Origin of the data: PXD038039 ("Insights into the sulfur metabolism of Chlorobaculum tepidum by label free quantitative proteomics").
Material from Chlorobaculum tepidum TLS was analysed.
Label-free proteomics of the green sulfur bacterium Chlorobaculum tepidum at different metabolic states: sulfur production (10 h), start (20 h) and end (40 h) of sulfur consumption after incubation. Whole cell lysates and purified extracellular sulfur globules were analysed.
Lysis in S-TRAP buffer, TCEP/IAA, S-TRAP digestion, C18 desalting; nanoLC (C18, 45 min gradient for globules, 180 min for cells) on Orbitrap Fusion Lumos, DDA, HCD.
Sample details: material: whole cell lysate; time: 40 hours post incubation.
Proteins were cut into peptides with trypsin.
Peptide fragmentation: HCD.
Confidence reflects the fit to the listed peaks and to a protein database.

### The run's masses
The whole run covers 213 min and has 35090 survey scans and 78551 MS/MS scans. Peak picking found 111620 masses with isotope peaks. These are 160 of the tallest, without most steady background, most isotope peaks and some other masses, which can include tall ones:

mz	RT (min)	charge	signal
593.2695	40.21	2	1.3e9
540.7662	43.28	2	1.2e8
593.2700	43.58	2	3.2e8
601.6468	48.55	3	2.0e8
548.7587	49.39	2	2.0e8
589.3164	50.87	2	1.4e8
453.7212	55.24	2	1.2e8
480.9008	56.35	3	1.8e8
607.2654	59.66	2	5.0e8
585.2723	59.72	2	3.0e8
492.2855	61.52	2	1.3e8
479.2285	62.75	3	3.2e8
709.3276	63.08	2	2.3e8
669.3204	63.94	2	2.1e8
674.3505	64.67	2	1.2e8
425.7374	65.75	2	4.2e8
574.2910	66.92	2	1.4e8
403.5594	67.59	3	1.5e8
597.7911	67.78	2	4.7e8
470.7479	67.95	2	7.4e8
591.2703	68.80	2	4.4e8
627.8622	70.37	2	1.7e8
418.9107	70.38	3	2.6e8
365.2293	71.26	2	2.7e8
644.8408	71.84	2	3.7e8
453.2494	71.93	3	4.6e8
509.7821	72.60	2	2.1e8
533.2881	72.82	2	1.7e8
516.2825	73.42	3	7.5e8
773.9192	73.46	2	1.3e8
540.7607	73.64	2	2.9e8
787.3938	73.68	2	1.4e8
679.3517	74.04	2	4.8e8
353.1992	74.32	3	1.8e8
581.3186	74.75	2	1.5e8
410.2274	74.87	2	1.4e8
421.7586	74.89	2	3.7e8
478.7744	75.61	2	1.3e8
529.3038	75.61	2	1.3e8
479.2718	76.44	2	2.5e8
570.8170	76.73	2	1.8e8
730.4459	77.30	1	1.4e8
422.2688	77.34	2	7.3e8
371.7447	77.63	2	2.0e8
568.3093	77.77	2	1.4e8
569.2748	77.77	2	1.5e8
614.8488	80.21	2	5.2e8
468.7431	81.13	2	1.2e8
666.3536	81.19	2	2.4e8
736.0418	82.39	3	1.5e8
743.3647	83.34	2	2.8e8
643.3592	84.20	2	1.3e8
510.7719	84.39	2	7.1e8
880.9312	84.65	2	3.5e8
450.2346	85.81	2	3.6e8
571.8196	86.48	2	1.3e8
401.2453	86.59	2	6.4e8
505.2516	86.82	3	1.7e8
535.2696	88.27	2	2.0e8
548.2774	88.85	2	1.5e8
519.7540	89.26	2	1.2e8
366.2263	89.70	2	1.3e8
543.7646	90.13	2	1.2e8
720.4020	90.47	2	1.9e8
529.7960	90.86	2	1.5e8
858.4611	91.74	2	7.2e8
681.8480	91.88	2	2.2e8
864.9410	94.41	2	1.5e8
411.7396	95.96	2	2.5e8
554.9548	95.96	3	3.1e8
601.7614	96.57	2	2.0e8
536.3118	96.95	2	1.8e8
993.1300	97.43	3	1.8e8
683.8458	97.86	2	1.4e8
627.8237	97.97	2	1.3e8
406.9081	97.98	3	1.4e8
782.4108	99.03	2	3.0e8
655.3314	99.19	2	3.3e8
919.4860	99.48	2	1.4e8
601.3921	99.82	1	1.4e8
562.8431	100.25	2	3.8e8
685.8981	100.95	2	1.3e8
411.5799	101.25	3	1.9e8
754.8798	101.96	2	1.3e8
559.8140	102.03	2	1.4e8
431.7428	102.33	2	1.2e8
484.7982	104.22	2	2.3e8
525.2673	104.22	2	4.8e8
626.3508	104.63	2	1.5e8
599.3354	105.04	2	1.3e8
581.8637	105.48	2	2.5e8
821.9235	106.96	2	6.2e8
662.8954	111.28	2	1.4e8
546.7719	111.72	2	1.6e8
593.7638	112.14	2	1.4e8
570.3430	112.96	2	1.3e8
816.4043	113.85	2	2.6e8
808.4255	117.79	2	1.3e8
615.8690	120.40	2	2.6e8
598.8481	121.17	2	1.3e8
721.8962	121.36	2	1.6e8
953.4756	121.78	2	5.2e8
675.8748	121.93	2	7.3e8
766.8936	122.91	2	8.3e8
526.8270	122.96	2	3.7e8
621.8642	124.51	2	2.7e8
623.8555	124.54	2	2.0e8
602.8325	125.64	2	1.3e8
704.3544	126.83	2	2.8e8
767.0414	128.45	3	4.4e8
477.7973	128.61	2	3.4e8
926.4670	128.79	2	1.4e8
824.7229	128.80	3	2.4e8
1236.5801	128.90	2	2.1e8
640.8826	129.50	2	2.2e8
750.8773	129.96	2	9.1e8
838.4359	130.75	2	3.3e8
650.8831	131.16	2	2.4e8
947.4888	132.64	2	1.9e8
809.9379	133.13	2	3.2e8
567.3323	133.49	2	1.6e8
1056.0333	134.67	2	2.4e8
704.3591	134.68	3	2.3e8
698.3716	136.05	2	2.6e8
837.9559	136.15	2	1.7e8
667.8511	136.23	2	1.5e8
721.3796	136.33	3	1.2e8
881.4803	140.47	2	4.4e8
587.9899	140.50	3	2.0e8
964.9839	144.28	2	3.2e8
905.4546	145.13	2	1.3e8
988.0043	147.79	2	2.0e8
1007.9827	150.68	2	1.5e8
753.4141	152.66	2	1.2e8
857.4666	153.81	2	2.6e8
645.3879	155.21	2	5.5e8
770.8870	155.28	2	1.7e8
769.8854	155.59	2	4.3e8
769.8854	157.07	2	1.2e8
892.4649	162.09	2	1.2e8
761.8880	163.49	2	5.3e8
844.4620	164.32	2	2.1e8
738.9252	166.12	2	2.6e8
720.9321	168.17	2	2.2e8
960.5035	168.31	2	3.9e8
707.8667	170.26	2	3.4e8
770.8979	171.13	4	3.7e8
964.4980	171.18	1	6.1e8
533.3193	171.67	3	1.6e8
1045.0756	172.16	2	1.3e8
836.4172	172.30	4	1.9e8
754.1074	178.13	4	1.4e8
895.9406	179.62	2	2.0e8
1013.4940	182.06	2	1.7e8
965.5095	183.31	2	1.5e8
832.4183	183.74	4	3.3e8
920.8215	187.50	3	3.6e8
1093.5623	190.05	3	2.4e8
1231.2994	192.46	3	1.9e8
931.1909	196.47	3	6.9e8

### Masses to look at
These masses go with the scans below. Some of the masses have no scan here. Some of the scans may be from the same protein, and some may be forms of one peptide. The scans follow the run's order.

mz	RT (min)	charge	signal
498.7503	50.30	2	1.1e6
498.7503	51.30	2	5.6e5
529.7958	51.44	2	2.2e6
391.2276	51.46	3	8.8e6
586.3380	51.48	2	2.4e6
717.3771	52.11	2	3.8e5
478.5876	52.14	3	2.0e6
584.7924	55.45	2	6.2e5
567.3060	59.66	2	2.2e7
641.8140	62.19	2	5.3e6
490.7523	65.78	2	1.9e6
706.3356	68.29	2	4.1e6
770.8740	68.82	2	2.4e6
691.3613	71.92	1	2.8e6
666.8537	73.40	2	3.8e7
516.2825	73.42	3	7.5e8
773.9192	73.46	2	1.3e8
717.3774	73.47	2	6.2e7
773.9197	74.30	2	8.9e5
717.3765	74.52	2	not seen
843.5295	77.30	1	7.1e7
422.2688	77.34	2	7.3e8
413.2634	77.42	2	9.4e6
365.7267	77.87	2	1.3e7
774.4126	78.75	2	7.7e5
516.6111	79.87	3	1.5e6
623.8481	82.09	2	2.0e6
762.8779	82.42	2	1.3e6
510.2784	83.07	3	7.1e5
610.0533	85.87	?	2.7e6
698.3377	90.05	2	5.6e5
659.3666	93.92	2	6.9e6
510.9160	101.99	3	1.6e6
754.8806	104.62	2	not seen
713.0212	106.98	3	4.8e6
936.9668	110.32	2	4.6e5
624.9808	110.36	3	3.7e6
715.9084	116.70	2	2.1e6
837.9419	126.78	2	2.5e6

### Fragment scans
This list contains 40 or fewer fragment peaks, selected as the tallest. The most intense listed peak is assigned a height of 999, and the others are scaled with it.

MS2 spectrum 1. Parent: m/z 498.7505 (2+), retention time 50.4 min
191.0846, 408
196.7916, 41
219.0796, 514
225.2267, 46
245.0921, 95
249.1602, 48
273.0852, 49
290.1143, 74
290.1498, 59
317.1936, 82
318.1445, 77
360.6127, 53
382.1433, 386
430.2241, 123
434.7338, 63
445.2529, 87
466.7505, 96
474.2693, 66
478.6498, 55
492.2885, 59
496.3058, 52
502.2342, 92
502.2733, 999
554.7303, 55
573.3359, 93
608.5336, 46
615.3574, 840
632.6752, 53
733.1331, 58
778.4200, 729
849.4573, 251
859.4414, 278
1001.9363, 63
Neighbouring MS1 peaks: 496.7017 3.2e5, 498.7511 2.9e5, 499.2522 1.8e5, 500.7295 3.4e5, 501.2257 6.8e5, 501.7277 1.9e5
Best candidate: M[Oxidation]AYLGQAAR
ID confidence: 99%
What each peak is: y3 at 317.19; y4 at 445.25; y5 at 502.27; y6 at 615.36; y7 at 778.42; y8 at 849.46; b2 at 219.08; b3 at 382.14; b3-CH4SO at 318.14; a2 at 191.08; prec-CH4SO 2+ at 466.75

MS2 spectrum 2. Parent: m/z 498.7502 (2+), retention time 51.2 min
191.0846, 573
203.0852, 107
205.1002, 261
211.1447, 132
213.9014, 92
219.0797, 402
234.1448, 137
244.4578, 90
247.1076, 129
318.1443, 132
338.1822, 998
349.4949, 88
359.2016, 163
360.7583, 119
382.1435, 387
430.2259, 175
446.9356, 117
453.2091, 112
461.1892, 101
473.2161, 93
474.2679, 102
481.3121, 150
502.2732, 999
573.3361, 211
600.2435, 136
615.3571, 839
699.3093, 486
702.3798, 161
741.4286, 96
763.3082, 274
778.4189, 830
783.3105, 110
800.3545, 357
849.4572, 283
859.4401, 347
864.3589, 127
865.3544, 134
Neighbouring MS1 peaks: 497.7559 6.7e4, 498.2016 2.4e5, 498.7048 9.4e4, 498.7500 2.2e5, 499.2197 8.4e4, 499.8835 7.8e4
The same precursor as scan 1. Shared peaks include that scan's b2, b3, y5, y6, y7 and y8.
Best candidate: M[Oxidation]AYLGQAAR
ID confidence: 99%
What each peak is: y5 at 502.27; y6 at 615.36; y7 at 778.42; y8 at 849.46; b2 at 219.08; b3 at 382.14; b3-CH4SO at 318.14; a2 at 191.08

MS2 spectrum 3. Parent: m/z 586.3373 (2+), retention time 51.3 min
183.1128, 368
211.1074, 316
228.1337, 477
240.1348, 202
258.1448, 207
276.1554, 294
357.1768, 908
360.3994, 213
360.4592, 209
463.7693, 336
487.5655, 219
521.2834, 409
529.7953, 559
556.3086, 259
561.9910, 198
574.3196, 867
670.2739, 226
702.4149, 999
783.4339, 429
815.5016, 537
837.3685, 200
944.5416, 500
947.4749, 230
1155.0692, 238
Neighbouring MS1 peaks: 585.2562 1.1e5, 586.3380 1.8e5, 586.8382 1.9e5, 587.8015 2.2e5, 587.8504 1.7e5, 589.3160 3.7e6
Best candidate: INEIKGQIEK
ID confidence: 99%
What each peak is: y2 at 276.16; y5 at 574.32; y6 at 702.41; y7 at 815.50; y8 at 944.54; y9 2+ at 529.80; b2 at 228.13; b3 at 357.18; b7 at 783.43; y2-H2O at 258.14; y5-H2O at 556.31; y8-H2O 2+ at 463.77; y9-NH3 2+ at 521.28; b2-NH3 at 211.11

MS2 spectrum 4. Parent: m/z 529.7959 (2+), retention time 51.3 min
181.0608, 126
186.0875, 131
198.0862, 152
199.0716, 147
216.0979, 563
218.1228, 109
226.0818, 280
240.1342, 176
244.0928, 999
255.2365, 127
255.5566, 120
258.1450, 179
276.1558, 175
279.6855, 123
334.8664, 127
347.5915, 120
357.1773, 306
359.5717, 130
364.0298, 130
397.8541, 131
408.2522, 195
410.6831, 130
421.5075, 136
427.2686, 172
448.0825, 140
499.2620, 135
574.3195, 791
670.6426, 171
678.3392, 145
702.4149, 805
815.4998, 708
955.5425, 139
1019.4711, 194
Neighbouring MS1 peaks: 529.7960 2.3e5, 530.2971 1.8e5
Against scan 3, this peptide measures about 113.08 Da lighter. Recurring here: scan 3's y2, y5, y6 and y7. Shifted by that mass: scan 3's b3 to 244.09 (b2 here).
Best candidate: NEIKGQIEK
ID confidence: 98%
What each peak is: y2 at 276.16; y5 at 574.32; y6 at 702.41; y7 at 815.50; y7 2+ at 408.25; b2 at 244.09; b3 at 357.18; y2-H2O at 258.15; b2-H2O at 226.08; a2 at 216.10; internal GQ at 186.09; internal IKGQ at 427.27

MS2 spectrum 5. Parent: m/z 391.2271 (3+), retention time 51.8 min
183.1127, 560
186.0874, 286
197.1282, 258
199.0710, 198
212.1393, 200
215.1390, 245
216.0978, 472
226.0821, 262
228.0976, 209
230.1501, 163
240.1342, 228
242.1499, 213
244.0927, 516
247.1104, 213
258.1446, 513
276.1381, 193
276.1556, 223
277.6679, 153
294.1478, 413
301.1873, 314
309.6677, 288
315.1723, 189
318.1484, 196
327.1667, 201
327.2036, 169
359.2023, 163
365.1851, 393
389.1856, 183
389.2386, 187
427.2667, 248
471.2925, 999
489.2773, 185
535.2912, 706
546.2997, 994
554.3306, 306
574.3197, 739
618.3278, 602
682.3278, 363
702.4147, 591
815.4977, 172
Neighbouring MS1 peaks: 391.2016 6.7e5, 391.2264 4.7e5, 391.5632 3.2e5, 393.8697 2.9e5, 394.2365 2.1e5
Same neutral mass as scan 3, at another charge. Shared peaks include that scan's y2, y5, y6 and y7.
Best candidate: INEIKGQIEK
ID confidence: 99%
What each peak is: y2 at 276.16; y3 at 389.24; y5 at 574.32; y6 at 702.41; y7 at 815.50; y2-H2O at 258.14

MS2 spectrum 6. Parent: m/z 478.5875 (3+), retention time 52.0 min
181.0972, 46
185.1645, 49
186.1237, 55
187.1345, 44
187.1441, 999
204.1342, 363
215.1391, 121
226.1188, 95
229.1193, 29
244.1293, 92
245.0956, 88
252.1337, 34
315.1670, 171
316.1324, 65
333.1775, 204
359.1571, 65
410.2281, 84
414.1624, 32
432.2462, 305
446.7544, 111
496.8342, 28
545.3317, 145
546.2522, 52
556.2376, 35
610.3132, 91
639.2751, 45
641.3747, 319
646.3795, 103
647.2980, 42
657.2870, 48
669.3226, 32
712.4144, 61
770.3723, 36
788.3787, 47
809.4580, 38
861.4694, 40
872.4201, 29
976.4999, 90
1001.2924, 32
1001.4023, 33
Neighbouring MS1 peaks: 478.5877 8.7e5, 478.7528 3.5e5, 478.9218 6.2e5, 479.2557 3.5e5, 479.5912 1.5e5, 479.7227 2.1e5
Best candidate: TIDKDNTTIVEGK
ID confidence: 99%
What each peak is: y2 at 204.13; y3 at 333.18; y4 at 432.25; y5 at 545.33; y6 at 646.38; y8 at 861.47; y9 at 976.50; y11 2+ at 610.31; b2 at 215.14; b7 at 788.38; y2-H2O at 186.12; y3-H2O at 315.17; b6-H2O at 669.32; b7-H2O at 770.37; a2 at 187.14; internal ID at 229.12; internal DK at 244.13; internal DKD at 359.16

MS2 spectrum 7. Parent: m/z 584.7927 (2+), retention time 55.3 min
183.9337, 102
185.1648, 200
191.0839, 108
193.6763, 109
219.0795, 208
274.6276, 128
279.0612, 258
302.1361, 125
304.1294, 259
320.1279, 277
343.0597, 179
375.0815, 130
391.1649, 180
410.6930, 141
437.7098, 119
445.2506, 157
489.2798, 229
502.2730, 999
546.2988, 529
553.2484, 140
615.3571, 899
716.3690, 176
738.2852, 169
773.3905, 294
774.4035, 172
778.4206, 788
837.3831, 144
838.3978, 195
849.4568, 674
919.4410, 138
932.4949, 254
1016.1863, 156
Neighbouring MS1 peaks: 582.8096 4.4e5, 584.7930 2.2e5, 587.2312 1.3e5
Against scan 1, this peptide measures about 172.08 Da heavier. Shared peaks include scan 1's y4, y5, y6, y7 and y8. Shifted by that mass: that scan's b2 to 391.16 (b4 here).
Best candidate: ATM[Oxidation]AYLGQAAR
ID confidence: 99%
What each peak is: y4 at 445.25; y5 at 502.27; y6 at 615.36; y7 at 778.42; y8 at 849.46; b3 at 320.13; b4 at 391.16; y9-CH4SO at 932.49; internal M[Oxidation]A-CO at 191.08; internal M[Oxidation]A at 219.08

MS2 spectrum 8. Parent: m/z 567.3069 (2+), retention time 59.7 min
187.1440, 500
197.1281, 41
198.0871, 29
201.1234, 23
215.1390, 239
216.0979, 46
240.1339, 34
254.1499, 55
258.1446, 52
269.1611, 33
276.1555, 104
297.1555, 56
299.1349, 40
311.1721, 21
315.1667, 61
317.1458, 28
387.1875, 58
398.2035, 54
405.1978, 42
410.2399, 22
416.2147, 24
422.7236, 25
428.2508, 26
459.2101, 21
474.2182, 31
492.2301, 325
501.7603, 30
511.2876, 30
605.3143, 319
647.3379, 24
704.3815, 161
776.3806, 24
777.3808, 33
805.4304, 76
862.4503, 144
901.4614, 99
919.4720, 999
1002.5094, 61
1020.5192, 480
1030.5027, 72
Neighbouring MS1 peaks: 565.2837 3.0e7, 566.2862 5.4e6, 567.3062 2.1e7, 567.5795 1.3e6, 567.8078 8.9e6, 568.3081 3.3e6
Best candidate: LTGGTVISEEK
ID confidence: 99%
What each peak is: y2 at 276.16; y3 at 405.20; y4 at 492.23; y5 at 605.31; y6 at 704.38; y7 at 805.43; y8 at 862.45; y9 at 919.47; y10 at 1020.52; b2 at 215.14; y2-H2O at 258.14; y3-H2O at 387.19; y4-H2O at 474.22; y8-H2O 2+ at 422.72; y9-H2O at 901.46; y10-H2O at 1002.51; y10-H2O 2+ at 501.76; b2-H2O at 197.13; b3-H2O at 254.15; b4-H2O at 311.17; b6-H2O at 511.29; a2 at 187.14; internal TGG-H2O at 198.09; internal TV at 201.12; internal TGG at 216.10; internal GGTV at 315.17; internal TGGT at 317.15; internal ISEE at 459.21

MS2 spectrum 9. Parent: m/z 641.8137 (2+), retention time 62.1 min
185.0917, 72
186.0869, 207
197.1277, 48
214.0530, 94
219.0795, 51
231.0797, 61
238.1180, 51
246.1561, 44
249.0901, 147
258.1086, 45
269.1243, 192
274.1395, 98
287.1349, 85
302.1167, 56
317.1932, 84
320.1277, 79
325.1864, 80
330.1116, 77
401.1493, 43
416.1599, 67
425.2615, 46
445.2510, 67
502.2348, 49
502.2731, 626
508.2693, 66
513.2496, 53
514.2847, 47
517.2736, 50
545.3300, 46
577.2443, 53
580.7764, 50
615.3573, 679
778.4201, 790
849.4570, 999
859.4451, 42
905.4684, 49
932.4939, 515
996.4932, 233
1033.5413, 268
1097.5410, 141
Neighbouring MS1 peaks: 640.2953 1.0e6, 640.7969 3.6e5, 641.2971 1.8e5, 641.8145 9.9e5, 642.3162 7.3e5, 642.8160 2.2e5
Relative to scan 7, the neutral mass is about 114.04 Da heavier. Shared peaks include that scan's y4, y5, y6, y7 and y8.
Best candidate: NATM[Oxidation]AYLGQAAR
ID confidence: 99%
What each peak is: y2 at 246.16; y3 at 317.19; y4 at 445.25; y5 at 502.27; y6 at 615.36; y7 at 778.42; y8 at 849.46; y9 at 996.49; y10 at 1097.54; b2 at 186.09; b3 at 287.13; y9-CH4SO at 932.49; y10-CH4SO at 1033.54; b3-H2O at 269.12; b4-H2O at 416.16; internal M[Oxidation]A at 219.08; internal TM[Oxidation]-H2O at 231.08; internal TM[Oxidation] at 249.09; internal ATM[Oxidation]-H2O at 302.12; internal ATM[Oxidation] at 320.13

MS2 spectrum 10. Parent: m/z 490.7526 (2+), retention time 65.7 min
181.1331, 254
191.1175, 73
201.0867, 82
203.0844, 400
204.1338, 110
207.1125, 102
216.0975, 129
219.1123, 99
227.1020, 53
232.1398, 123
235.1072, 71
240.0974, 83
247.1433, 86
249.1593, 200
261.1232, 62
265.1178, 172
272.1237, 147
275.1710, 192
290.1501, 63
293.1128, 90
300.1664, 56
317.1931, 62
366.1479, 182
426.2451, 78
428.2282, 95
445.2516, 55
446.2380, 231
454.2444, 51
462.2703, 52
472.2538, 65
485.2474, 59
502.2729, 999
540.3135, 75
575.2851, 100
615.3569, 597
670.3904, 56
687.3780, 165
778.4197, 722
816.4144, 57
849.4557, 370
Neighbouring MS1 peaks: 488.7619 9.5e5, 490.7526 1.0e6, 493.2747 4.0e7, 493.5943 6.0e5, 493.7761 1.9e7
Relative to scan 2, this peptide measures about 16.00 Da lighter. Shared peaks include scan 2's y5, y6, y7 and y8. Moved by the same mass: scan 2's b2 to 203.08, b3 to 366.15.
Best candidate: MAYLGQAAR
ID confidence: 99%
What each peak is: y3 at 317.19; y4 at 445.25; y5 at 502.27; y6 at 615.36; y7 at 778.42; y8 at 849.46; b2 at 203.08; b3 at 366.15; y3-NH3 at 300.17; y4-NH3 at 428.23; y5-NH3 at 485.25; internal AY-CO at 207.11; internal AY at 235.11

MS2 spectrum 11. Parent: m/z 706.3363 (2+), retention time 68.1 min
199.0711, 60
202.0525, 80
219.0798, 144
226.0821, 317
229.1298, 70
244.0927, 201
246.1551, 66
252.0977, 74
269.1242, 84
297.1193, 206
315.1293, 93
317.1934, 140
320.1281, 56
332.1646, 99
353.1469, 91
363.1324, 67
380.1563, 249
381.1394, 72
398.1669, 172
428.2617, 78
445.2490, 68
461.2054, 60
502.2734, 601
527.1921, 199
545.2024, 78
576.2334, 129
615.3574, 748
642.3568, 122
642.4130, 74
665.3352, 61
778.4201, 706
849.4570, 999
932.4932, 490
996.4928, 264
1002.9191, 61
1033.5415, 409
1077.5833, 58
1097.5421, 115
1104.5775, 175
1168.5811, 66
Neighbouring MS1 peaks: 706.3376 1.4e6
Against scan 9, this peptide measures about 129.05 Da heavier. Shared peaks include scan 9's y3, y4, y5, y6, y7, y8, y9 and y10. Shifted by that mass: scan 9's b2 to 315.13 (b3 here).
Best candidate: ENATM[Oxidation]AYLGQAAR
ID confidence: 99%
What each peak is: y2 at 246.16; y3 at 317.19; y4 at 445.25; y5 at 502.27; y6 at 615.36; y7 at 778.42; y8 at 849.46; y9 at 996.49; y10 at 1097.54; y11 at 1168.58; b2 at 244.09; b3 at 315.13; y2-NH3 at 229.13; y9-CH4SO at 932.49; y10-CH4SO at 1033.54; y11-CH4SO at 1104.58; b2-H2O at 226.08; b3-H2O at 297.12; b4-H2O at 398.17; b5-H2O at 545.20; internal M[Oxidation]A at 219.08; internal ATM[Oxidation] at 320.13

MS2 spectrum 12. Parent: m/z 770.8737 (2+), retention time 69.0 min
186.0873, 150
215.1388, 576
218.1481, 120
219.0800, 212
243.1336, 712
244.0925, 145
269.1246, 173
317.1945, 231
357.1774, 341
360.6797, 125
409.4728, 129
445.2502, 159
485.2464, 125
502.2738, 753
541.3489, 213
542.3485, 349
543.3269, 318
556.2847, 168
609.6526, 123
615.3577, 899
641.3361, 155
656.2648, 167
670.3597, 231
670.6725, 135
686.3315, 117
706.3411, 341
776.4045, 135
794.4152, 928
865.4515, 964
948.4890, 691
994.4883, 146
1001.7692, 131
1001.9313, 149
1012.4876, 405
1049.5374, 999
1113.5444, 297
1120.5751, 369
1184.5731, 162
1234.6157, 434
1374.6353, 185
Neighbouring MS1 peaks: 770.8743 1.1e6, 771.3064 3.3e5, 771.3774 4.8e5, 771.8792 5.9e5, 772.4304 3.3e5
Relative to scan 10, the neutral mass is about 560.24 Da heavier. Shared peaks include scan 10's y3, y4, y5 and y6.
Best candidate: LENATM[Dioxidation]AYLGQAAR
ID confidence: 90%
What each peak is: y3 at 317.19; y4 at 445.25; y5 at 502.27; y6 at 615.36; y9 at 1012.49; y10 at 1113.54; y11 at 1184.57; b2 at 243.13; b3 at 357.18; y5-NH3 at 485.25; a2 at 215.14

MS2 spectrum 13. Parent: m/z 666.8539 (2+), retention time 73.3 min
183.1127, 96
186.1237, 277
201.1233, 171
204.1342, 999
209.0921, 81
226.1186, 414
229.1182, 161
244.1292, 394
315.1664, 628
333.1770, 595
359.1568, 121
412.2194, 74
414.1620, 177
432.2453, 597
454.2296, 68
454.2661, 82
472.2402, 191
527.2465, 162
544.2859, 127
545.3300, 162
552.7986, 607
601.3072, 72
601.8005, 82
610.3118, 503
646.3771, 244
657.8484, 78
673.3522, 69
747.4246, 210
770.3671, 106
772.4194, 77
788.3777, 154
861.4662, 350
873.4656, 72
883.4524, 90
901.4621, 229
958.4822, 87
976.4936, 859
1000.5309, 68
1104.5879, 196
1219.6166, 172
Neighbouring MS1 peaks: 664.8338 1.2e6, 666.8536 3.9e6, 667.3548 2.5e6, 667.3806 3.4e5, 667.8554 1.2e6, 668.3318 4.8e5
Against scan 6, this peptide measures about 101.05 Da lighter. Recurring here: that scan's y2, y3, y4, y5, y6, y8, y9 and y11 2+.
Best candidate: IDKDNTTIVEGK
ID confidence: 99%
What each peak is: y2 at 204.13; y3 at 333.18; y4 at 432.25; y5 at 545.33; y6 at 646.38; y7 at 747.42; y8 at 861.47; y9 at 976.49; y10 at 1104.59; y10 2+ at 552.80; y11 at 1219.62; y11 2+ at 610.31; b2 at 229.12; b4 at 472.24; b7 at 788.38; b8 at 901.46; b9 at 1000.53; y2-H2O at 186.12; y3-H2O at 315.17; y9-H2O at 958.48; y10-NH3 2+ at 544.29; y11-H2O 2+ at 601.31; y11-NH3 2+ at 601.80; b4-H2O at 454.23; b7-H2O at 770.37; b8-H2O at 883.45; a2 at 201.12; a8 at 873.47; prec-H2O 2+ at 657.85; internal DK at 244.13; internal DKD at 359.16

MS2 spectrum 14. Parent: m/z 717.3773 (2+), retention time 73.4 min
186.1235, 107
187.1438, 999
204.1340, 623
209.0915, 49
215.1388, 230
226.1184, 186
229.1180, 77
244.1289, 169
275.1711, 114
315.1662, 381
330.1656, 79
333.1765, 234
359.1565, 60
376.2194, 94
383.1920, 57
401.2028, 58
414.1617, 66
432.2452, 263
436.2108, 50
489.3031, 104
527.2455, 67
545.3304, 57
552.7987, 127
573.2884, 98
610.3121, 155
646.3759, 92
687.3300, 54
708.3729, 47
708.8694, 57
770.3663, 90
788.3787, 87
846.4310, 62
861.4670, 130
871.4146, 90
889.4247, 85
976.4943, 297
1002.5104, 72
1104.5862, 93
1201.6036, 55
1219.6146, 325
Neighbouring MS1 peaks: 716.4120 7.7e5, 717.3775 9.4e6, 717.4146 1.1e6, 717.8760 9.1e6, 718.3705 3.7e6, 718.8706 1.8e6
The same neutral mass as scan 6, at another charge, but 21 min later. The peaks in common include that scan's y2, y3, y4, y5, y6, y8, y9 and y11 2+.
Best candidate: TIDKDNTTIVEGK
ID confidence: 99%
What each peak is: y2 at 204.13; y3 at 333.18; y4 at 432.25; y5 at 545.33; y6 at 646.38; y8 at 861.47; y9 at 976.49; y10 at 1104.59; y10 2+ at 552.80; y11 at 1219.61; y11 2+ at 610.31; b2 at 215.14; b3 at 330.17; b5 at 573.29; b6 at 687.33; b7 at 788.38; b8 at 889.42; b9 at 1002.51; y2-H2O at 186.12; y3-H2O at 315.17; y11-H2O at 1201.60; b7-H2O at 770.37; b8-H2O at 871.41; b8-H2O 2+ at 436.21; a2 at 187.14; prec-H2O 2+ at 708.37; prec-NH3 2+ at 708.87; internal ID at 229.12; internal DK at 244.13; internal DKD at 359.16

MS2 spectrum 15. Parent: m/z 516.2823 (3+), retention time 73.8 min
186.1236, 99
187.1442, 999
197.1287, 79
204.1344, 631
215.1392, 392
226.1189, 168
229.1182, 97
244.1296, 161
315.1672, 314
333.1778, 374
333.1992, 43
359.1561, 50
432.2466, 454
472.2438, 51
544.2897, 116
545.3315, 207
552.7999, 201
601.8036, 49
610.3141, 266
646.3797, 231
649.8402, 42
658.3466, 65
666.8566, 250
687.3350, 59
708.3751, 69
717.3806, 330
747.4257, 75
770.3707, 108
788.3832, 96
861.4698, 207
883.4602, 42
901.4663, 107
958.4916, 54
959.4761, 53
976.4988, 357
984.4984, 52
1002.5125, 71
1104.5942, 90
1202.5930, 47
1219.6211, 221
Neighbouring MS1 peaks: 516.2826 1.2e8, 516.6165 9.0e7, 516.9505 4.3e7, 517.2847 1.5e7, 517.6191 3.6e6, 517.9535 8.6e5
Compared with scan 6, this peptide measures about 113.08 Da heavier. Recurring here: scan 6's y2, y3, y4, y5, y6, y8, y9 and y11 2+. Moved by the same mass: that scan's b7 to 901.47 (b8 here).
Best candidate: ITIDKDNTTIVEGK
ID confidence: 99%
What each peak is: y2 at 204.13; y3 at 333.18; y4 at 432.25; y5 at 545.33; y6 at 646.38; y7 at 747.43; y8 at 861.47; y9 at 976.50; y10 at 1104.59; y10 2+ at 552.80; y11 at 1219.62; y11 2+ at 610.31; y12 2+ at 666.86; y13 2+ at 717.38; b2 at 215.14; b8 at 901.47; b9 at 1002.51; y2-H2O at 186.12; y3-H2O at 315.17; y9-H2O at 958.49; y9-NH3 at 959.48; y10-NH3 2+ at 544.29; y11-NH3 at 1202.59; y11-NH3 2+ at 601.80; y12-NH3 2+ at 658.35; y13-H2O 2+ at 708.38; b2-H2O at 197.13; b8-H2O at 883.46; b9-H2O at 984.50; a2 at 187.14; internal ID at 229.12; internal DK at 244.13; internal DKD at 359.16; internal IDKD at 472.24

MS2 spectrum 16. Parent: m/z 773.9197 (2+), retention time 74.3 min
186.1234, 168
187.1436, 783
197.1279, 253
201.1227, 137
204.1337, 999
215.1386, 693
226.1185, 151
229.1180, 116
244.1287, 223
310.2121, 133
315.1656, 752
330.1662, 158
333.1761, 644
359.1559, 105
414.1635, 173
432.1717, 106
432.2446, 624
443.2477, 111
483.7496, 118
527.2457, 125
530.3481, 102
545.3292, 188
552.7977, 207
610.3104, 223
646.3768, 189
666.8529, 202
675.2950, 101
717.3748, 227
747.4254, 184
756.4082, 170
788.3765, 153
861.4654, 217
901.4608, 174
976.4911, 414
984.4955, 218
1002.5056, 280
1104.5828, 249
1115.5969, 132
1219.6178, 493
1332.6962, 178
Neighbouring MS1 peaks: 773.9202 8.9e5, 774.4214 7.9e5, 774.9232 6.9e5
The same neutral mass as scan 15, at another charge. The peaks in common include scan 15's y8, y9, y10, y10 2+, y11, y11 2+, y12 2+ and y13 2+.
Best candidate: ITIDKDNTTIVEGK
ID confidence: 99%
What each peak is: y2 at 204.13; y3 at 333.18; y4 at 432.24; y5 at 545.33; y6 at 646.38; y7 at 747.43; y8 at 861.47; y9 at 976.49; y10 at 1104.58; y10 2+ at 552.80; y11 at 1219.62; y11 2+ at 610.31; y12 at 1332.70; y12 2+ at 666.85; y13 2+ at 717.37; b2 at 215.14; b4 at 443.25; b8 at 901.46; b9 at 1002.51; b10 at 1115.60; y2-H2O at 186.12; y3-H2O at 315.17; b2-H2O at 197.13; b3-H2O at 310.21; b9-H2O at 984.50; a2 at 187.14; internal ID-CO at 201.12; internal ID at 229.12; internal DK at 244.13; internal TID at 330.17; internal DKD at 359.16; internal DNTT at 432.17

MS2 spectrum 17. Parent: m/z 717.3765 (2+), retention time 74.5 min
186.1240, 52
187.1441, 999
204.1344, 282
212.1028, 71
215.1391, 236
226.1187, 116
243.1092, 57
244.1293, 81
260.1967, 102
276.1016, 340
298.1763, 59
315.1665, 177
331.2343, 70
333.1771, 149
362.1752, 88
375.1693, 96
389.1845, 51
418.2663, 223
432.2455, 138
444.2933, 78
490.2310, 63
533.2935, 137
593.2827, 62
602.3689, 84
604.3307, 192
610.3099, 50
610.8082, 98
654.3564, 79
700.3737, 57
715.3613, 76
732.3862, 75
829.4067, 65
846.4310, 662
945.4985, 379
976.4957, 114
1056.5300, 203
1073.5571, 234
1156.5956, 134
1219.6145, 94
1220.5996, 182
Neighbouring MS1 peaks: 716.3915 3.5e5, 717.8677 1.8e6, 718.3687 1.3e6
The same precursor as scan 14. The peaks in common include scan 14's b2, y2, y3, y4, y9, y11 and y11 2+.
Best candidate: TIDKDNTTIVEGK
ID confidence: 90%
What each peak is: y2 at 204.13; y3 at 333.18; y4 at 432.25; y9 at 976.50; y11 at 1219.61; y11 2+ at 610.31; b2 at 215.14; y2-H2O at 186.12; y3-H2O at 315.17; a2 at 187.14

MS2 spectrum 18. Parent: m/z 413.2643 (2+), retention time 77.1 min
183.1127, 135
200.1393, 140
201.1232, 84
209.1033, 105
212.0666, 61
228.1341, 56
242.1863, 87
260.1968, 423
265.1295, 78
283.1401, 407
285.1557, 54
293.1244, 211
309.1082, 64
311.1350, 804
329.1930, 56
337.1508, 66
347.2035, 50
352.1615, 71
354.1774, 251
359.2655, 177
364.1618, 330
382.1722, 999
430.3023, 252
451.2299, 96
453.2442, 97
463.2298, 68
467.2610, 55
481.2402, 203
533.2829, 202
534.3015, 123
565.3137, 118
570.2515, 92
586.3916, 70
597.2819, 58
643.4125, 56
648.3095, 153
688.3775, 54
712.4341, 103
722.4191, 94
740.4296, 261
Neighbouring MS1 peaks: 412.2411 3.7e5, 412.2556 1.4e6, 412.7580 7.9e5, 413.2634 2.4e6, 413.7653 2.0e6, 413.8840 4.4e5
Best candidate: LS[Dehydrated]GGVAVLK
ID confidence: 90%
What each peak is: y2 at 260.20; y3 at 359.27; y4 at 430.30; y6 at 586.39; y7 at 643.41; y8 at 712.43; b2 at 183.11; b6 at 467.26; y2-H2O at 242.19

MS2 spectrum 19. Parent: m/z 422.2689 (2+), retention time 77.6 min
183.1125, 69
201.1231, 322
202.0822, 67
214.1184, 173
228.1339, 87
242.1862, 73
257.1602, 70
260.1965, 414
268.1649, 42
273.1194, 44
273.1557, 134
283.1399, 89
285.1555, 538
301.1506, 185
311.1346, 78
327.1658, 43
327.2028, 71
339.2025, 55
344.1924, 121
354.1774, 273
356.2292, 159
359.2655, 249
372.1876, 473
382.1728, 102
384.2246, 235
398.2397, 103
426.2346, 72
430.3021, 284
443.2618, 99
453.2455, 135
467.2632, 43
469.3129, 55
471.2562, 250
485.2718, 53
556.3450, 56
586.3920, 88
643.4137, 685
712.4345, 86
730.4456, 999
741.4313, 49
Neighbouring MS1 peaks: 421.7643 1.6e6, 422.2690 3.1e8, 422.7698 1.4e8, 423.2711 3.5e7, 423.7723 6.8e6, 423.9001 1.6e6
Relative to scan 18, the neutral mass is about 18.01 Da heavier. Shared peaks include scan 18's y2, y3, y4, y6 and y7. Shifted by that mass: that scan's b2 to 201.12, b6 to 485.27, y8 to 730.45.
Best candidate: LSGGVAVLK
ID confidence: 99%
What each peak is: y2 at 260.20; y3 at 359.27; y4 at 430.30; y6 at 586.39; y7 at 643.41; y8 at 730.45; b2 at 201.12; b6 at 485.27; y2-H2O at 242.19; y8-H2O at 712.43; b2-H2O at 183.11; b6-H2O at 467.26; internal SGG at 202.08; internal GGV at 214.12; internal GVA at 228.13; internal GGVA at 285.16; internal SGGV at 301.15; internal GVAV at 327.20

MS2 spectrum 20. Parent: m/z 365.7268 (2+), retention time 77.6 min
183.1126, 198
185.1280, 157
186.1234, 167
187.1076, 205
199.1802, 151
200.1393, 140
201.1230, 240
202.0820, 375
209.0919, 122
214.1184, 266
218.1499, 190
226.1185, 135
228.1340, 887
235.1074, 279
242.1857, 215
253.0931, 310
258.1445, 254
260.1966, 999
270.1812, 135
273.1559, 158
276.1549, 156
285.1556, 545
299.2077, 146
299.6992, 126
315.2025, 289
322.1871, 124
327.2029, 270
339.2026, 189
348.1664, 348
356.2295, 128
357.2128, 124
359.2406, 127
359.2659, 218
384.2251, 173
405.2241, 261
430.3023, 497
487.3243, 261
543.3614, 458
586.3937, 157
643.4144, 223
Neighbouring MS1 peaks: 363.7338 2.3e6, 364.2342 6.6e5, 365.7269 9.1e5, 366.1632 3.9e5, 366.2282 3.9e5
Against scan 19, the neutral mass is about 113.08 Da lighter. The peaks in common include scan 19's y2, y3, y4, y6 and y7.
Best candidate: SGGVAVLK
ID confidence: 99%
What each peak is: y2 at 260.20; y3 at 359.27; y4 at 430.30; y6 at 586.39; y7 at 643.41; b3 at 202.08; y2-H2O at 242.19; prec-NH3 2+ at 357.21; internal GGV at 214.12; internal GVA at 228.13; internal VAV at 270.18; internal GGVA at 285.16; internal GVAV at 327.20

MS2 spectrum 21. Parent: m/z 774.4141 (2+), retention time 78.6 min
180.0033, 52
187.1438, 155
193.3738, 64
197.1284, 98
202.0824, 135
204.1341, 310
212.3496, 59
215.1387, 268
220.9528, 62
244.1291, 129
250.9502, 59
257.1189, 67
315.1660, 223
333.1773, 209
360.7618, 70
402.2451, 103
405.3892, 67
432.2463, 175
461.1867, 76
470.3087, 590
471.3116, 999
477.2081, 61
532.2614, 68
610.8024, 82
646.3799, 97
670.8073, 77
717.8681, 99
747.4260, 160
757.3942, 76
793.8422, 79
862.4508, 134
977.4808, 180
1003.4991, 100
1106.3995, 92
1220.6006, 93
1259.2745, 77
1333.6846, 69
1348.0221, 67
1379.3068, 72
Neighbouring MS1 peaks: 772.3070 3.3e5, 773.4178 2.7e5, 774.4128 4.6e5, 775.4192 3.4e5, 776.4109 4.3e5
Compared with scan 15, the neutral mass is about 0.99 Da heavier. Recurring here: that scan's b2, y2, y3, y4, y6 and y7. Shifted by that mass, divided by the ion's charge: that scan's b9 to 1003.50, y8 to 862.45, y9 to 977.48, y11 to 1220.60, y11 2+ to 610.80.
Best candidate: ITIDKDN[Deamidated]TTIVEGK
ID confidence: 99%
What each peak is: y2 at 204.13; y3 at 333.18; y4 at 432.25; y6 at 646.38; y7 at 747.43; y8 at 862.45; y9 at 977.48; y11 at 1220.60; y11 2+ at 610.80; y12 at 1333.68; y13 2+ at 717.87; b2 at 215.14; b9 at 1003.50; y3-H2O at 315.17; b2-H2O at 197.13; a2 at 187.14; internal DK at 244.13

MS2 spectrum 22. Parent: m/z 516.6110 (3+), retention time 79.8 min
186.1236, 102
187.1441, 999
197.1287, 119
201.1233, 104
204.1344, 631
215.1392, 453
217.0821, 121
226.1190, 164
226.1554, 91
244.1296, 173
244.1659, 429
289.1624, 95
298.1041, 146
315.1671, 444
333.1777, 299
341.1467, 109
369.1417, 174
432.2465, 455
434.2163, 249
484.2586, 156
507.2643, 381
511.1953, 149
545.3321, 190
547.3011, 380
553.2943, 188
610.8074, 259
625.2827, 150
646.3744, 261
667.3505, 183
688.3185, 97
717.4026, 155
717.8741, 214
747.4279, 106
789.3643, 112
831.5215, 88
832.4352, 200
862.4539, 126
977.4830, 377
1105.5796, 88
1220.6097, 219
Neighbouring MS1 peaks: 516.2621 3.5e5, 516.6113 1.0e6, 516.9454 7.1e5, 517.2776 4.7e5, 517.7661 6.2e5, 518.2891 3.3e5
Same neutral mass as scan 21, at another charge. Shared peaks include scan 21's y4, y6, y7, y8, y9, y11, y11 2+ and y13 2+.
Best candidate: ITIDKDN[Deamidated]TTIVEGK
ID confidence: 99%
What each peak is: y2 at 204.13; y3 at 333.18; y4 at 432.25; y5 at 545.33; y6 at 646.37; y7 at 747.43; y8 at 862.45; y9 at 977.48; y10 at 1105.58; y10 2+ at 553.29; y11 at 1220.61; y11 2+ at 610.81; y12 2+ at 667.35; y13 2+ at 717.87; b2 at 215.14; y2-H2O at 186.12; y3-H2O at 315.17; b2-H2O at 197.13; a2 at 187.14; internal N[Deamidated]T at 217.08; internal DK at 244.13

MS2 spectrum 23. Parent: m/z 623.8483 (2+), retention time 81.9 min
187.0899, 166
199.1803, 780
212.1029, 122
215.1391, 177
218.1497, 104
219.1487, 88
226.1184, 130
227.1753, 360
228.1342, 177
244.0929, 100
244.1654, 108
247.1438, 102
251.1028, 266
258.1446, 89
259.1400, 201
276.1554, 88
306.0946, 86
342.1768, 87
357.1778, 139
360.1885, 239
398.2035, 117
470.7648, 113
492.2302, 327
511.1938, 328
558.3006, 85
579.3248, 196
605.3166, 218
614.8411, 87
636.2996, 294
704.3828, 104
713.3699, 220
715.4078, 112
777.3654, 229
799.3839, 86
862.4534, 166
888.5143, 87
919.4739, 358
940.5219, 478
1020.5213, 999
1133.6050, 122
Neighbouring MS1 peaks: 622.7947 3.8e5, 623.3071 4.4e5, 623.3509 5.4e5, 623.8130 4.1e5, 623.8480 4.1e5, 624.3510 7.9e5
Against scan 8, this peptide measures about 113.08 Da heavier. The peaks in common include that scan's y2, y4, y5, y6, y8, y9 and y10.
Best candidate: ILTGGTVISEEK
ID confidence: 99%
What each peak is: y2 at 276.16; y4 at 492.23; y5 at 605.32; y6 at 704.38; y8 at 862.45; y9 at 919.47; y10 at 1020.52; y11 at 1133.61; b2 at 227.18; y2-H2O at 258.14; y11-H2O 2+ at 558.30; a2 at 199.18; prec-H2O 2+ at 614.84; internal LT at 215.14

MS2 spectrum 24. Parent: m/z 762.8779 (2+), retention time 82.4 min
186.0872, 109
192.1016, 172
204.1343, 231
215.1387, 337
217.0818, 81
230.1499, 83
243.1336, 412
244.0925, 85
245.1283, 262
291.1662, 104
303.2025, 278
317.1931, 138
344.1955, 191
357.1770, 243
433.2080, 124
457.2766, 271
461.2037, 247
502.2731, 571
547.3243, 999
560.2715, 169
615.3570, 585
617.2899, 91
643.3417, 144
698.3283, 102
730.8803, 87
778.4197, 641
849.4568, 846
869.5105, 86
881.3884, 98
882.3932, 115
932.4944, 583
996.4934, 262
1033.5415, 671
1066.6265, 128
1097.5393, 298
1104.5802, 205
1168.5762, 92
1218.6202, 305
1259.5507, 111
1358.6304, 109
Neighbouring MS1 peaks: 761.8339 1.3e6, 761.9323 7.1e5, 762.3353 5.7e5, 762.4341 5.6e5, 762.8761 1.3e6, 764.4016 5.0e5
Against scan 11, this peptide measures about 113.08 Da heavier. Recurring here: that scan's y3, y5, y6, y7, y8, y9, y10 and y11. Moved by the same mass: that scan's b2 to 357.18 (b3 here).
Best candidate: LENATM[Oxidation]AYLGQAAR
ID confidence: 99%
What each peak is: y3 at 317.19; y5 at 502.27; y6 at 615.36; y7 at 778.42; y8 at 849.46; y9 at 996.49; y10 at 1097.54; y11 at 1168.58; b2 at 243.13; b3 at 357.18; y9-CH4SO at 932.49; y10-CH4SO at 1033.54; y11-CH4SO at 1104.58; y12-CH4SO at 1218.62; a2 at 215.14; prec-CH4SO 2+ at 730.88; internal NA at 186.09; internal EN at 244.09

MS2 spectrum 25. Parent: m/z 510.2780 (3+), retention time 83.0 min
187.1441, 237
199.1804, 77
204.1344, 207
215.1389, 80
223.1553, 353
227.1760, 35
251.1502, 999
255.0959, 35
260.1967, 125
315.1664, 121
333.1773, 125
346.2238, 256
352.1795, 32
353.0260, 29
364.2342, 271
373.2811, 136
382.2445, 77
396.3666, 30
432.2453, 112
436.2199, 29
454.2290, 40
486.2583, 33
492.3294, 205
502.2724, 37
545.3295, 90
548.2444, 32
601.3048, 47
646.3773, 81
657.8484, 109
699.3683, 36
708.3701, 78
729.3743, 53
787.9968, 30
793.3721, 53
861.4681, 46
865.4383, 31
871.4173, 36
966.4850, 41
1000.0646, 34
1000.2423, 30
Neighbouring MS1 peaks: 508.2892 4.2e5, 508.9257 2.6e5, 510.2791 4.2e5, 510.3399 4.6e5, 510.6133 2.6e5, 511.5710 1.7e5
Best candidate: ITID[Dehydrated]KDNTTIVEGK
ID confidence: 45%
Other contenders: ITIDKD[Dehydrated]NTTIVEGK [45%]
The site of the modification is ambiguous.
What each peak is for the leading candidate: y2 at 204.13; y3 at 333.18; y4 at 432.25; y5 at 545.33; y6 at 646.38; y8 at 861.47; y11 2+ at 601.30; y12 2+ at 657.85; y13 2+ at 708.37; b2 at 215.14; y3-H2O at 315.17; y13-H2O 2+ at 699.37; b8-H2O at 865.44; b9-H2O at 966.49; a2 at 187.14; internal ID[Dehydrated]KD at 454.23

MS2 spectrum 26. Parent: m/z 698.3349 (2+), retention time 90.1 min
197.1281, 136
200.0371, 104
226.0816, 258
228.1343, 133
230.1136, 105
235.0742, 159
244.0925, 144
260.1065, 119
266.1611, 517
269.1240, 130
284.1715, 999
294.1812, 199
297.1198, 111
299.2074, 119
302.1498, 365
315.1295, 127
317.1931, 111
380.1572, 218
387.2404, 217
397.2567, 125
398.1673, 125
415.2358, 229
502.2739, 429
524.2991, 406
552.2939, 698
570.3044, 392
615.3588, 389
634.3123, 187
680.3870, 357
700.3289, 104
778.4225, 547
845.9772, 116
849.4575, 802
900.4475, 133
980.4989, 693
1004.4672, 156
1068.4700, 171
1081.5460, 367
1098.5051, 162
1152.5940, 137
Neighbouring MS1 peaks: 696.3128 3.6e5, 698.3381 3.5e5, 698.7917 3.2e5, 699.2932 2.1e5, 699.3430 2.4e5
Compared with scan 11, the neutral mass is about 16.00 Da lighter. Shared peaks include scan 11's b2, b3, y3, y5, y6, y7 and y8. Moved by the same mass: that scan's y9 to 980.50, y10 to 1081.55, y11 to 1152.59.
Best candidate: ENATMAYLGQAAR
ID confidence: 99%
What each peak is: y3 at 317.19; y5 at 502.27; y6 at 615.36; y7 at 778.42; y8 at 849.46; y9 at 980.50; y10 at 1081.55; y11 at 1152.59; b2 at 244.09; b3 at 315.13; b2-H2O at 226.08; b3-H2O at 297.12; b4-H2O at 398.17

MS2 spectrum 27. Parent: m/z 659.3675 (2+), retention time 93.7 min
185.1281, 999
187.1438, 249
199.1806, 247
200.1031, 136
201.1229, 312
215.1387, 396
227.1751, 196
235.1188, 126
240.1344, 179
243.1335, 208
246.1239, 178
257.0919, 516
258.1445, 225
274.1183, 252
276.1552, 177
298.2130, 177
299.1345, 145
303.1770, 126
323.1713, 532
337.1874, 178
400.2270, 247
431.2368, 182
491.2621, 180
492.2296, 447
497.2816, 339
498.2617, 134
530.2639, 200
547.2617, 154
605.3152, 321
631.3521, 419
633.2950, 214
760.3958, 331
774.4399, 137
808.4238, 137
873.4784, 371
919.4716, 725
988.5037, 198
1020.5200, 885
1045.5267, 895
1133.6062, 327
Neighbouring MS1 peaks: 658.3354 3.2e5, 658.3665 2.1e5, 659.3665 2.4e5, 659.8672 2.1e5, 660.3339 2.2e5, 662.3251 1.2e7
Compared with scan 23, this peptide measures about 71.04 Da heavier. The peaks in common include scan 23's y2, y4, y5, y9, y10 and y11. Shifted by that mass: that scan's b2 to 298.21 (b3 here).
Best candidate: AILTGGTVISEEK
ID confidence: 99%
What each peak is: y2 at 276.16; y4 at 492.23; y5 at 605.32; y9 at 919.47; y10 at 1020.52; y11 at 1133.61; b2 at 185.13; b3 at 298.21; y2-H2O at 258.14

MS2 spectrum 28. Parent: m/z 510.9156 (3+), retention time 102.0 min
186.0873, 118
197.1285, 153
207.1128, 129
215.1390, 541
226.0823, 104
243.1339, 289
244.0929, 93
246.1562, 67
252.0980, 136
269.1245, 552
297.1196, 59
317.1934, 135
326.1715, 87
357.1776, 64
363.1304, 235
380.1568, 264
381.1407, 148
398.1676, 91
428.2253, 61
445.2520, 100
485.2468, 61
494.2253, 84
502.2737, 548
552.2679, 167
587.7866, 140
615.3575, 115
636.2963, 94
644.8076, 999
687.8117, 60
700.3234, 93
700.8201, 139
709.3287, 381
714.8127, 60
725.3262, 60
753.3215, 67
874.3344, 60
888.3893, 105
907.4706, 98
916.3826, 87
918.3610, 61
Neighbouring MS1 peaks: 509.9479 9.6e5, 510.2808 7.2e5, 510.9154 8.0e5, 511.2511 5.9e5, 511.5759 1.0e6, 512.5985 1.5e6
Best candidate: no peptide assigned

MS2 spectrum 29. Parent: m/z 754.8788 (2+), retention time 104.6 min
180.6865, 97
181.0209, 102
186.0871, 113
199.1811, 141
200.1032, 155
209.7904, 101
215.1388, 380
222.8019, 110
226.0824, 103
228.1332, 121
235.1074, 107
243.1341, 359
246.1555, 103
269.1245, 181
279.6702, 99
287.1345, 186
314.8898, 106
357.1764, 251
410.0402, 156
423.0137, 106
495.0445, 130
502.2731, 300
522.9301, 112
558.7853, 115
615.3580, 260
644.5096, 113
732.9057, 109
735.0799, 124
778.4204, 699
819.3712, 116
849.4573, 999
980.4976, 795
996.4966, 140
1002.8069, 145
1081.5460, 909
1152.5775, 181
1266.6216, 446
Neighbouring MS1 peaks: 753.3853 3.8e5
Against scan 24, this peptide measures about 16.00 Da lighter. The peaks in common include that scan's b2, b3, y5, y6, y7 and y8. Moved by the same mass: scan 24's y9 to 980.50, y10 to 1081.55, y11 to 1152.58.
Best candidate: LENATMAYLGQAAR
ID confidence: 99%
What each peak is: y2 at 246.16; y5 at 502.27; y6 at 615.36; y7 at 778.42; y8 at 849.46; y9 at 980.50; y10 at 1081.55; y11 at 1152.58; y12 at 1266.62; b2 at 243.13; b3 at 357.18; a2 at 215.14; internal NA at 186.09; internal QA at 200.10; internal AY at 235.11; internal NAT-H2O at 269.12; internal NAT at 287.13

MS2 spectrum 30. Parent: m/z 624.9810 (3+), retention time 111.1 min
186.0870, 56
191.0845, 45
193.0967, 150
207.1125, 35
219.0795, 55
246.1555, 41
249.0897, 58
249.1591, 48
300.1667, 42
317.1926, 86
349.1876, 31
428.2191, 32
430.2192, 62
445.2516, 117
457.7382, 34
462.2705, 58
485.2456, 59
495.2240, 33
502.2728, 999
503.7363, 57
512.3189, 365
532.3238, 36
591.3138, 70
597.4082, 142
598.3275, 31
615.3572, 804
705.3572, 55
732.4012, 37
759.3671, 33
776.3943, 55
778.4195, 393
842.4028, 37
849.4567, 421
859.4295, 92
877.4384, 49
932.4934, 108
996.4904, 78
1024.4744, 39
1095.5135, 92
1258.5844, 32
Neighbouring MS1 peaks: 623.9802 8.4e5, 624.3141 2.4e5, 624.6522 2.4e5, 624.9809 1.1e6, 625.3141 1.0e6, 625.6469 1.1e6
Against scan 24, the neutral mass is about 348.18 Da heavier. Shared peaks include scan 24's y3, y5, y6, y7, y8 and y9. Moved by the same mass: scan 24's b2 to 591.31 (b5 here), b3 to 705.36 (b6 here).
Best candidate: GYKLENATM[Oxidation]AYLGQAAR
ID confidence: 99%
What each peak is: y2 at 246.16; y3 at 317.19; y4 at 445.25; y5 at 502.27; y6 at 615.36; y7 at 778.42; y8 at 849.46; y9 at 996.49; b3 at 349.19; b4 at 462.27; b5 at 591.31; b6 at 705.36; b7 at 776.39; b8 at 877.44; b9 at 1024.47; b10 at 1095.51; b11 at 1258.58; y3-NH3 at 300.17; y5-NH3 at 485.25; y6-NH3 at 598.33; y9-CH4SO at 932.49; b7-NH3 at 759.37; b8-H2O at 859.43; b8-H2O 2+ at 430.22; b9-H2O 2+ at 503.74; a2 at 193.10; internal NA at 186.09; internal M[Oxidation]A-CO at 191.08; internal M[Oxidation]A at 219.08; internal TM[Oxidation] at 249.09; internal M[Oxidation]AYL at 495.22

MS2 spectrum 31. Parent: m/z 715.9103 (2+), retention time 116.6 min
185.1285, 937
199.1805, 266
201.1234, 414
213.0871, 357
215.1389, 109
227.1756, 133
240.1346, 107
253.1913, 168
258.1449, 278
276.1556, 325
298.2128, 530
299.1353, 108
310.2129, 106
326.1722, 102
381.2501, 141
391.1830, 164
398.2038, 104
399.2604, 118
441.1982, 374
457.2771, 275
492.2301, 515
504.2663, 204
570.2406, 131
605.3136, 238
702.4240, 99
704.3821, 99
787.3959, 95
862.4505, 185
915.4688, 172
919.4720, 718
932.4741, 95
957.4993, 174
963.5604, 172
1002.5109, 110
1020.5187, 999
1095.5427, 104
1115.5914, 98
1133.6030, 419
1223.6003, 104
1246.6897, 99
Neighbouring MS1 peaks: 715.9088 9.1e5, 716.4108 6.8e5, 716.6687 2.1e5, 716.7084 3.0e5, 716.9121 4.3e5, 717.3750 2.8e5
Relative to scan 27, the neutral mass is about 113.09 Da heavier. Recurring here: that scan's y2, y4, y5, y9, y10 and y11. Moved by the same mass: scan 27's b2 to 298.21 (b3 here).
Best candidate: IAILTGGTVISEEK
ID confidence: 99%
What each peak is: y2 at 276.16; y4 at 492.23; y5 at 605.31; y6 at 704.38; y8 at 862.45; y9 at 919.47; y10 at 1020.52; y11 at 1133.60; y12 at 1246.69; b2 at 185.13; b3 at 298.21; y2-H2O at 258.14; y10-H2O at 1002.51; y11-H2O at 1115.59; internal IL-CO at 199.18; internal TV at 201.12; internal LT at 215.14; internal IL at 227.18; internal AILT at 399.26

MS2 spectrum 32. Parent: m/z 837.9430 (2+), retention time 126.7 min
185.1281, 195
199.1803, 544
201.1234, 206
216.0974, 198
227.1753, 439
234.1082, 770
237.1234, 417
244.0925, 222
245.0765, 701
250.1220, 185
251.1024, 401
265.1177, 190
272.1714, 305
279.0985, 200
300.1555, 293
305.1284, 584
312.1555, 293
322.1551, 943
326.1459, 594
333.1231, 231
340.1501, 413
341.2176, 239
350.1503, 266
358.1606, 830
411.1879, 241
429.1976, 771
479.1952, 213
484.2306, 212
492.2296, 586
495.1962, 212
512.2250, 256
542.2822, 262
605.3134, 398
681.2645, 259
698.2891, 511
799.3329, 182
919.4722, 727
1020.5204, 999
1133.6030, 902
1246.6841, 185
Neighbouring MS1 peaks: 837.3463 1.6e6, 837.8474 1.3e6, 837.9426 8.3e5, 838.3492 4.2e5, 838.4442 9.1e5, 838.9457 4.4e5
Compared with scan 31, this peptide measures about 244.07 Da heavier. Shared peaks include scan 31's y4, y5, y9, y10, y11 and y12. Shifted by that mass: that scan's b2 to 429.20 (b4 here), b3 to 542.28 (b5 here).
Best candidate: EDIAILTGGTVISEEK
ID confidence: 99%
What each peak is: y4 at 492.23; y5 at 605.31; y9 at 919.47; y10 at 1020.52; y11 at 1133.60; y12 at 1246.68; b2 at 245.08; b3 at 358.16; b4 at 429.20; b5 at 542.28; b3-H2O at 340.15; b4-H2O at 411.19; internal IA at 185.13; internal IL-CO at 199.18; internal TV at 201.12; internal TGG at 216.10; internal IL at 227.18; internal DIA at 300.16

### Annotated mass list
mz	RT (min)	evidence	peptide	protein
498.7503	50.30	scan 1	M[Oxidation]AYLGQAAR	groEL
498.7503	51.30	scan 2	M[Oxidation]AYLGQAAR	groEL
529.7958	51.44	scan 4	NEIKGQIEK	groEL
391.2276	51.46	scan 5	INEIKGQIEK	groEL
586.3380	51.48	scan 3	INEIKGQIEK	groEL
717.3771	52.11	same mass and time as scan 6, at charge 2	TIDKDNTTIVEGK	groEL
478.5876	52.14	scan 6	TIDKDNTTIVEGK	groEL
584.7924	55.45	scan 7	ATM[Oxidation]AYLGQAAR	groEL
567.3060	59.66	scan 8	LTGGTVISEEK	groEL
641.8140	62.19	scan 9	NATM[Oxidation]AYLGQAAR	groEL
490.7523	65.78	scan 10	MAYLGQAAR	groEL
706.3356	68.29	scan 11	ENATM[Oxidation]AYLGQAAR	groEL
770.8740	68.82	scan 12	LENATM[Dioxidation]AYLGQAAR	groEL
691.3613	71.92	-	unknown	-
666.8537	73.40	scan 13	IDKDNTTIVEGK	groEL
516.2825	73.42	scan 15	ITIDKDNTTIVEGK	groEL
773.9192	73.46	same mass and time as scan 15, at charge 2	ITIDKDNTTIVEGK	groEL
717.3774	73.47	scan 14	TIDKDNTTIVEGK	groEL
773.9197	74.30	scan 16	ITIDKDNTTIVEGK	groEL
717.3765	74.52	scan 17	TIDKDNTTIVEGK	groEL
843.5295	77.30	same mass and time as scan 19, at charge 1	LSGGVAVLK	groEL
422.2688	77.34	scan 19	LSGGVAVLK	groEL
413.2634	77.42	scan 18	LS[Dehydrated]GGVAVLK	groEL
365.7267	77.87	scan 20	SGGVAVLK	groEL
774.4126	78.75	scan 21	ITIDKDN[Deamidated]TTIVEGK	groEL
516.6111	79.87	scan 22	ITIDKDN[Deamidated]TTIVEGK	groEL
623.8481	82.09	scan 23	ILTGGTVISEEK	groEL
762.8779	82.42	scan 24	LENATM[Oxidation]AYLGQAAR	groEL
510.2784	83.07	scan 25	ITID[Dehydrated]KDNTTIVEGK (site uncertain)	groEL
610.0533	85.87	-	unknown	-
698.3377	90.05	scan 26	ENATMAYLGQAAR	groEL
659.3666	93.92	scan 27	AILTGGTVISEEK	groEL
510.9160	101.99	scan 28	unknown	-
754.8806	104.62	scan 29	LENATMAYLGQAAR	groEL
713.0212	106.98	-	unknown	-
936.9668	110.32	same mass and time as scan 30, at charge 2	GYKLENATM[Oxidation]AYLGQAAR	groEL
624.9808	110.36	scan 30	GYKLENATM[Oxidation]AYLGQAAR	groEL
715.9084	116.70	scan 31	IAILTGGTVISEEK	groEL
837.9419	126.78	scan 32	EDIAILTGGTVISEEK	groEL

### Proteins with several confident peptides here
- Scans 1, 2, 3, 4, 5, 6, 7, 8, 9, 10, 11, 12, 13, 14, 15, 16, 17, 18, 19, 20, 21, 22, 23, 24, 25, 26, 27, 29, 30, 31 and 32: 18 peptides of Chaperonin GroEL (groEL, Q8KF02). These scans cover residues 290-336, 346-355 and 372-380 of its 545 residues.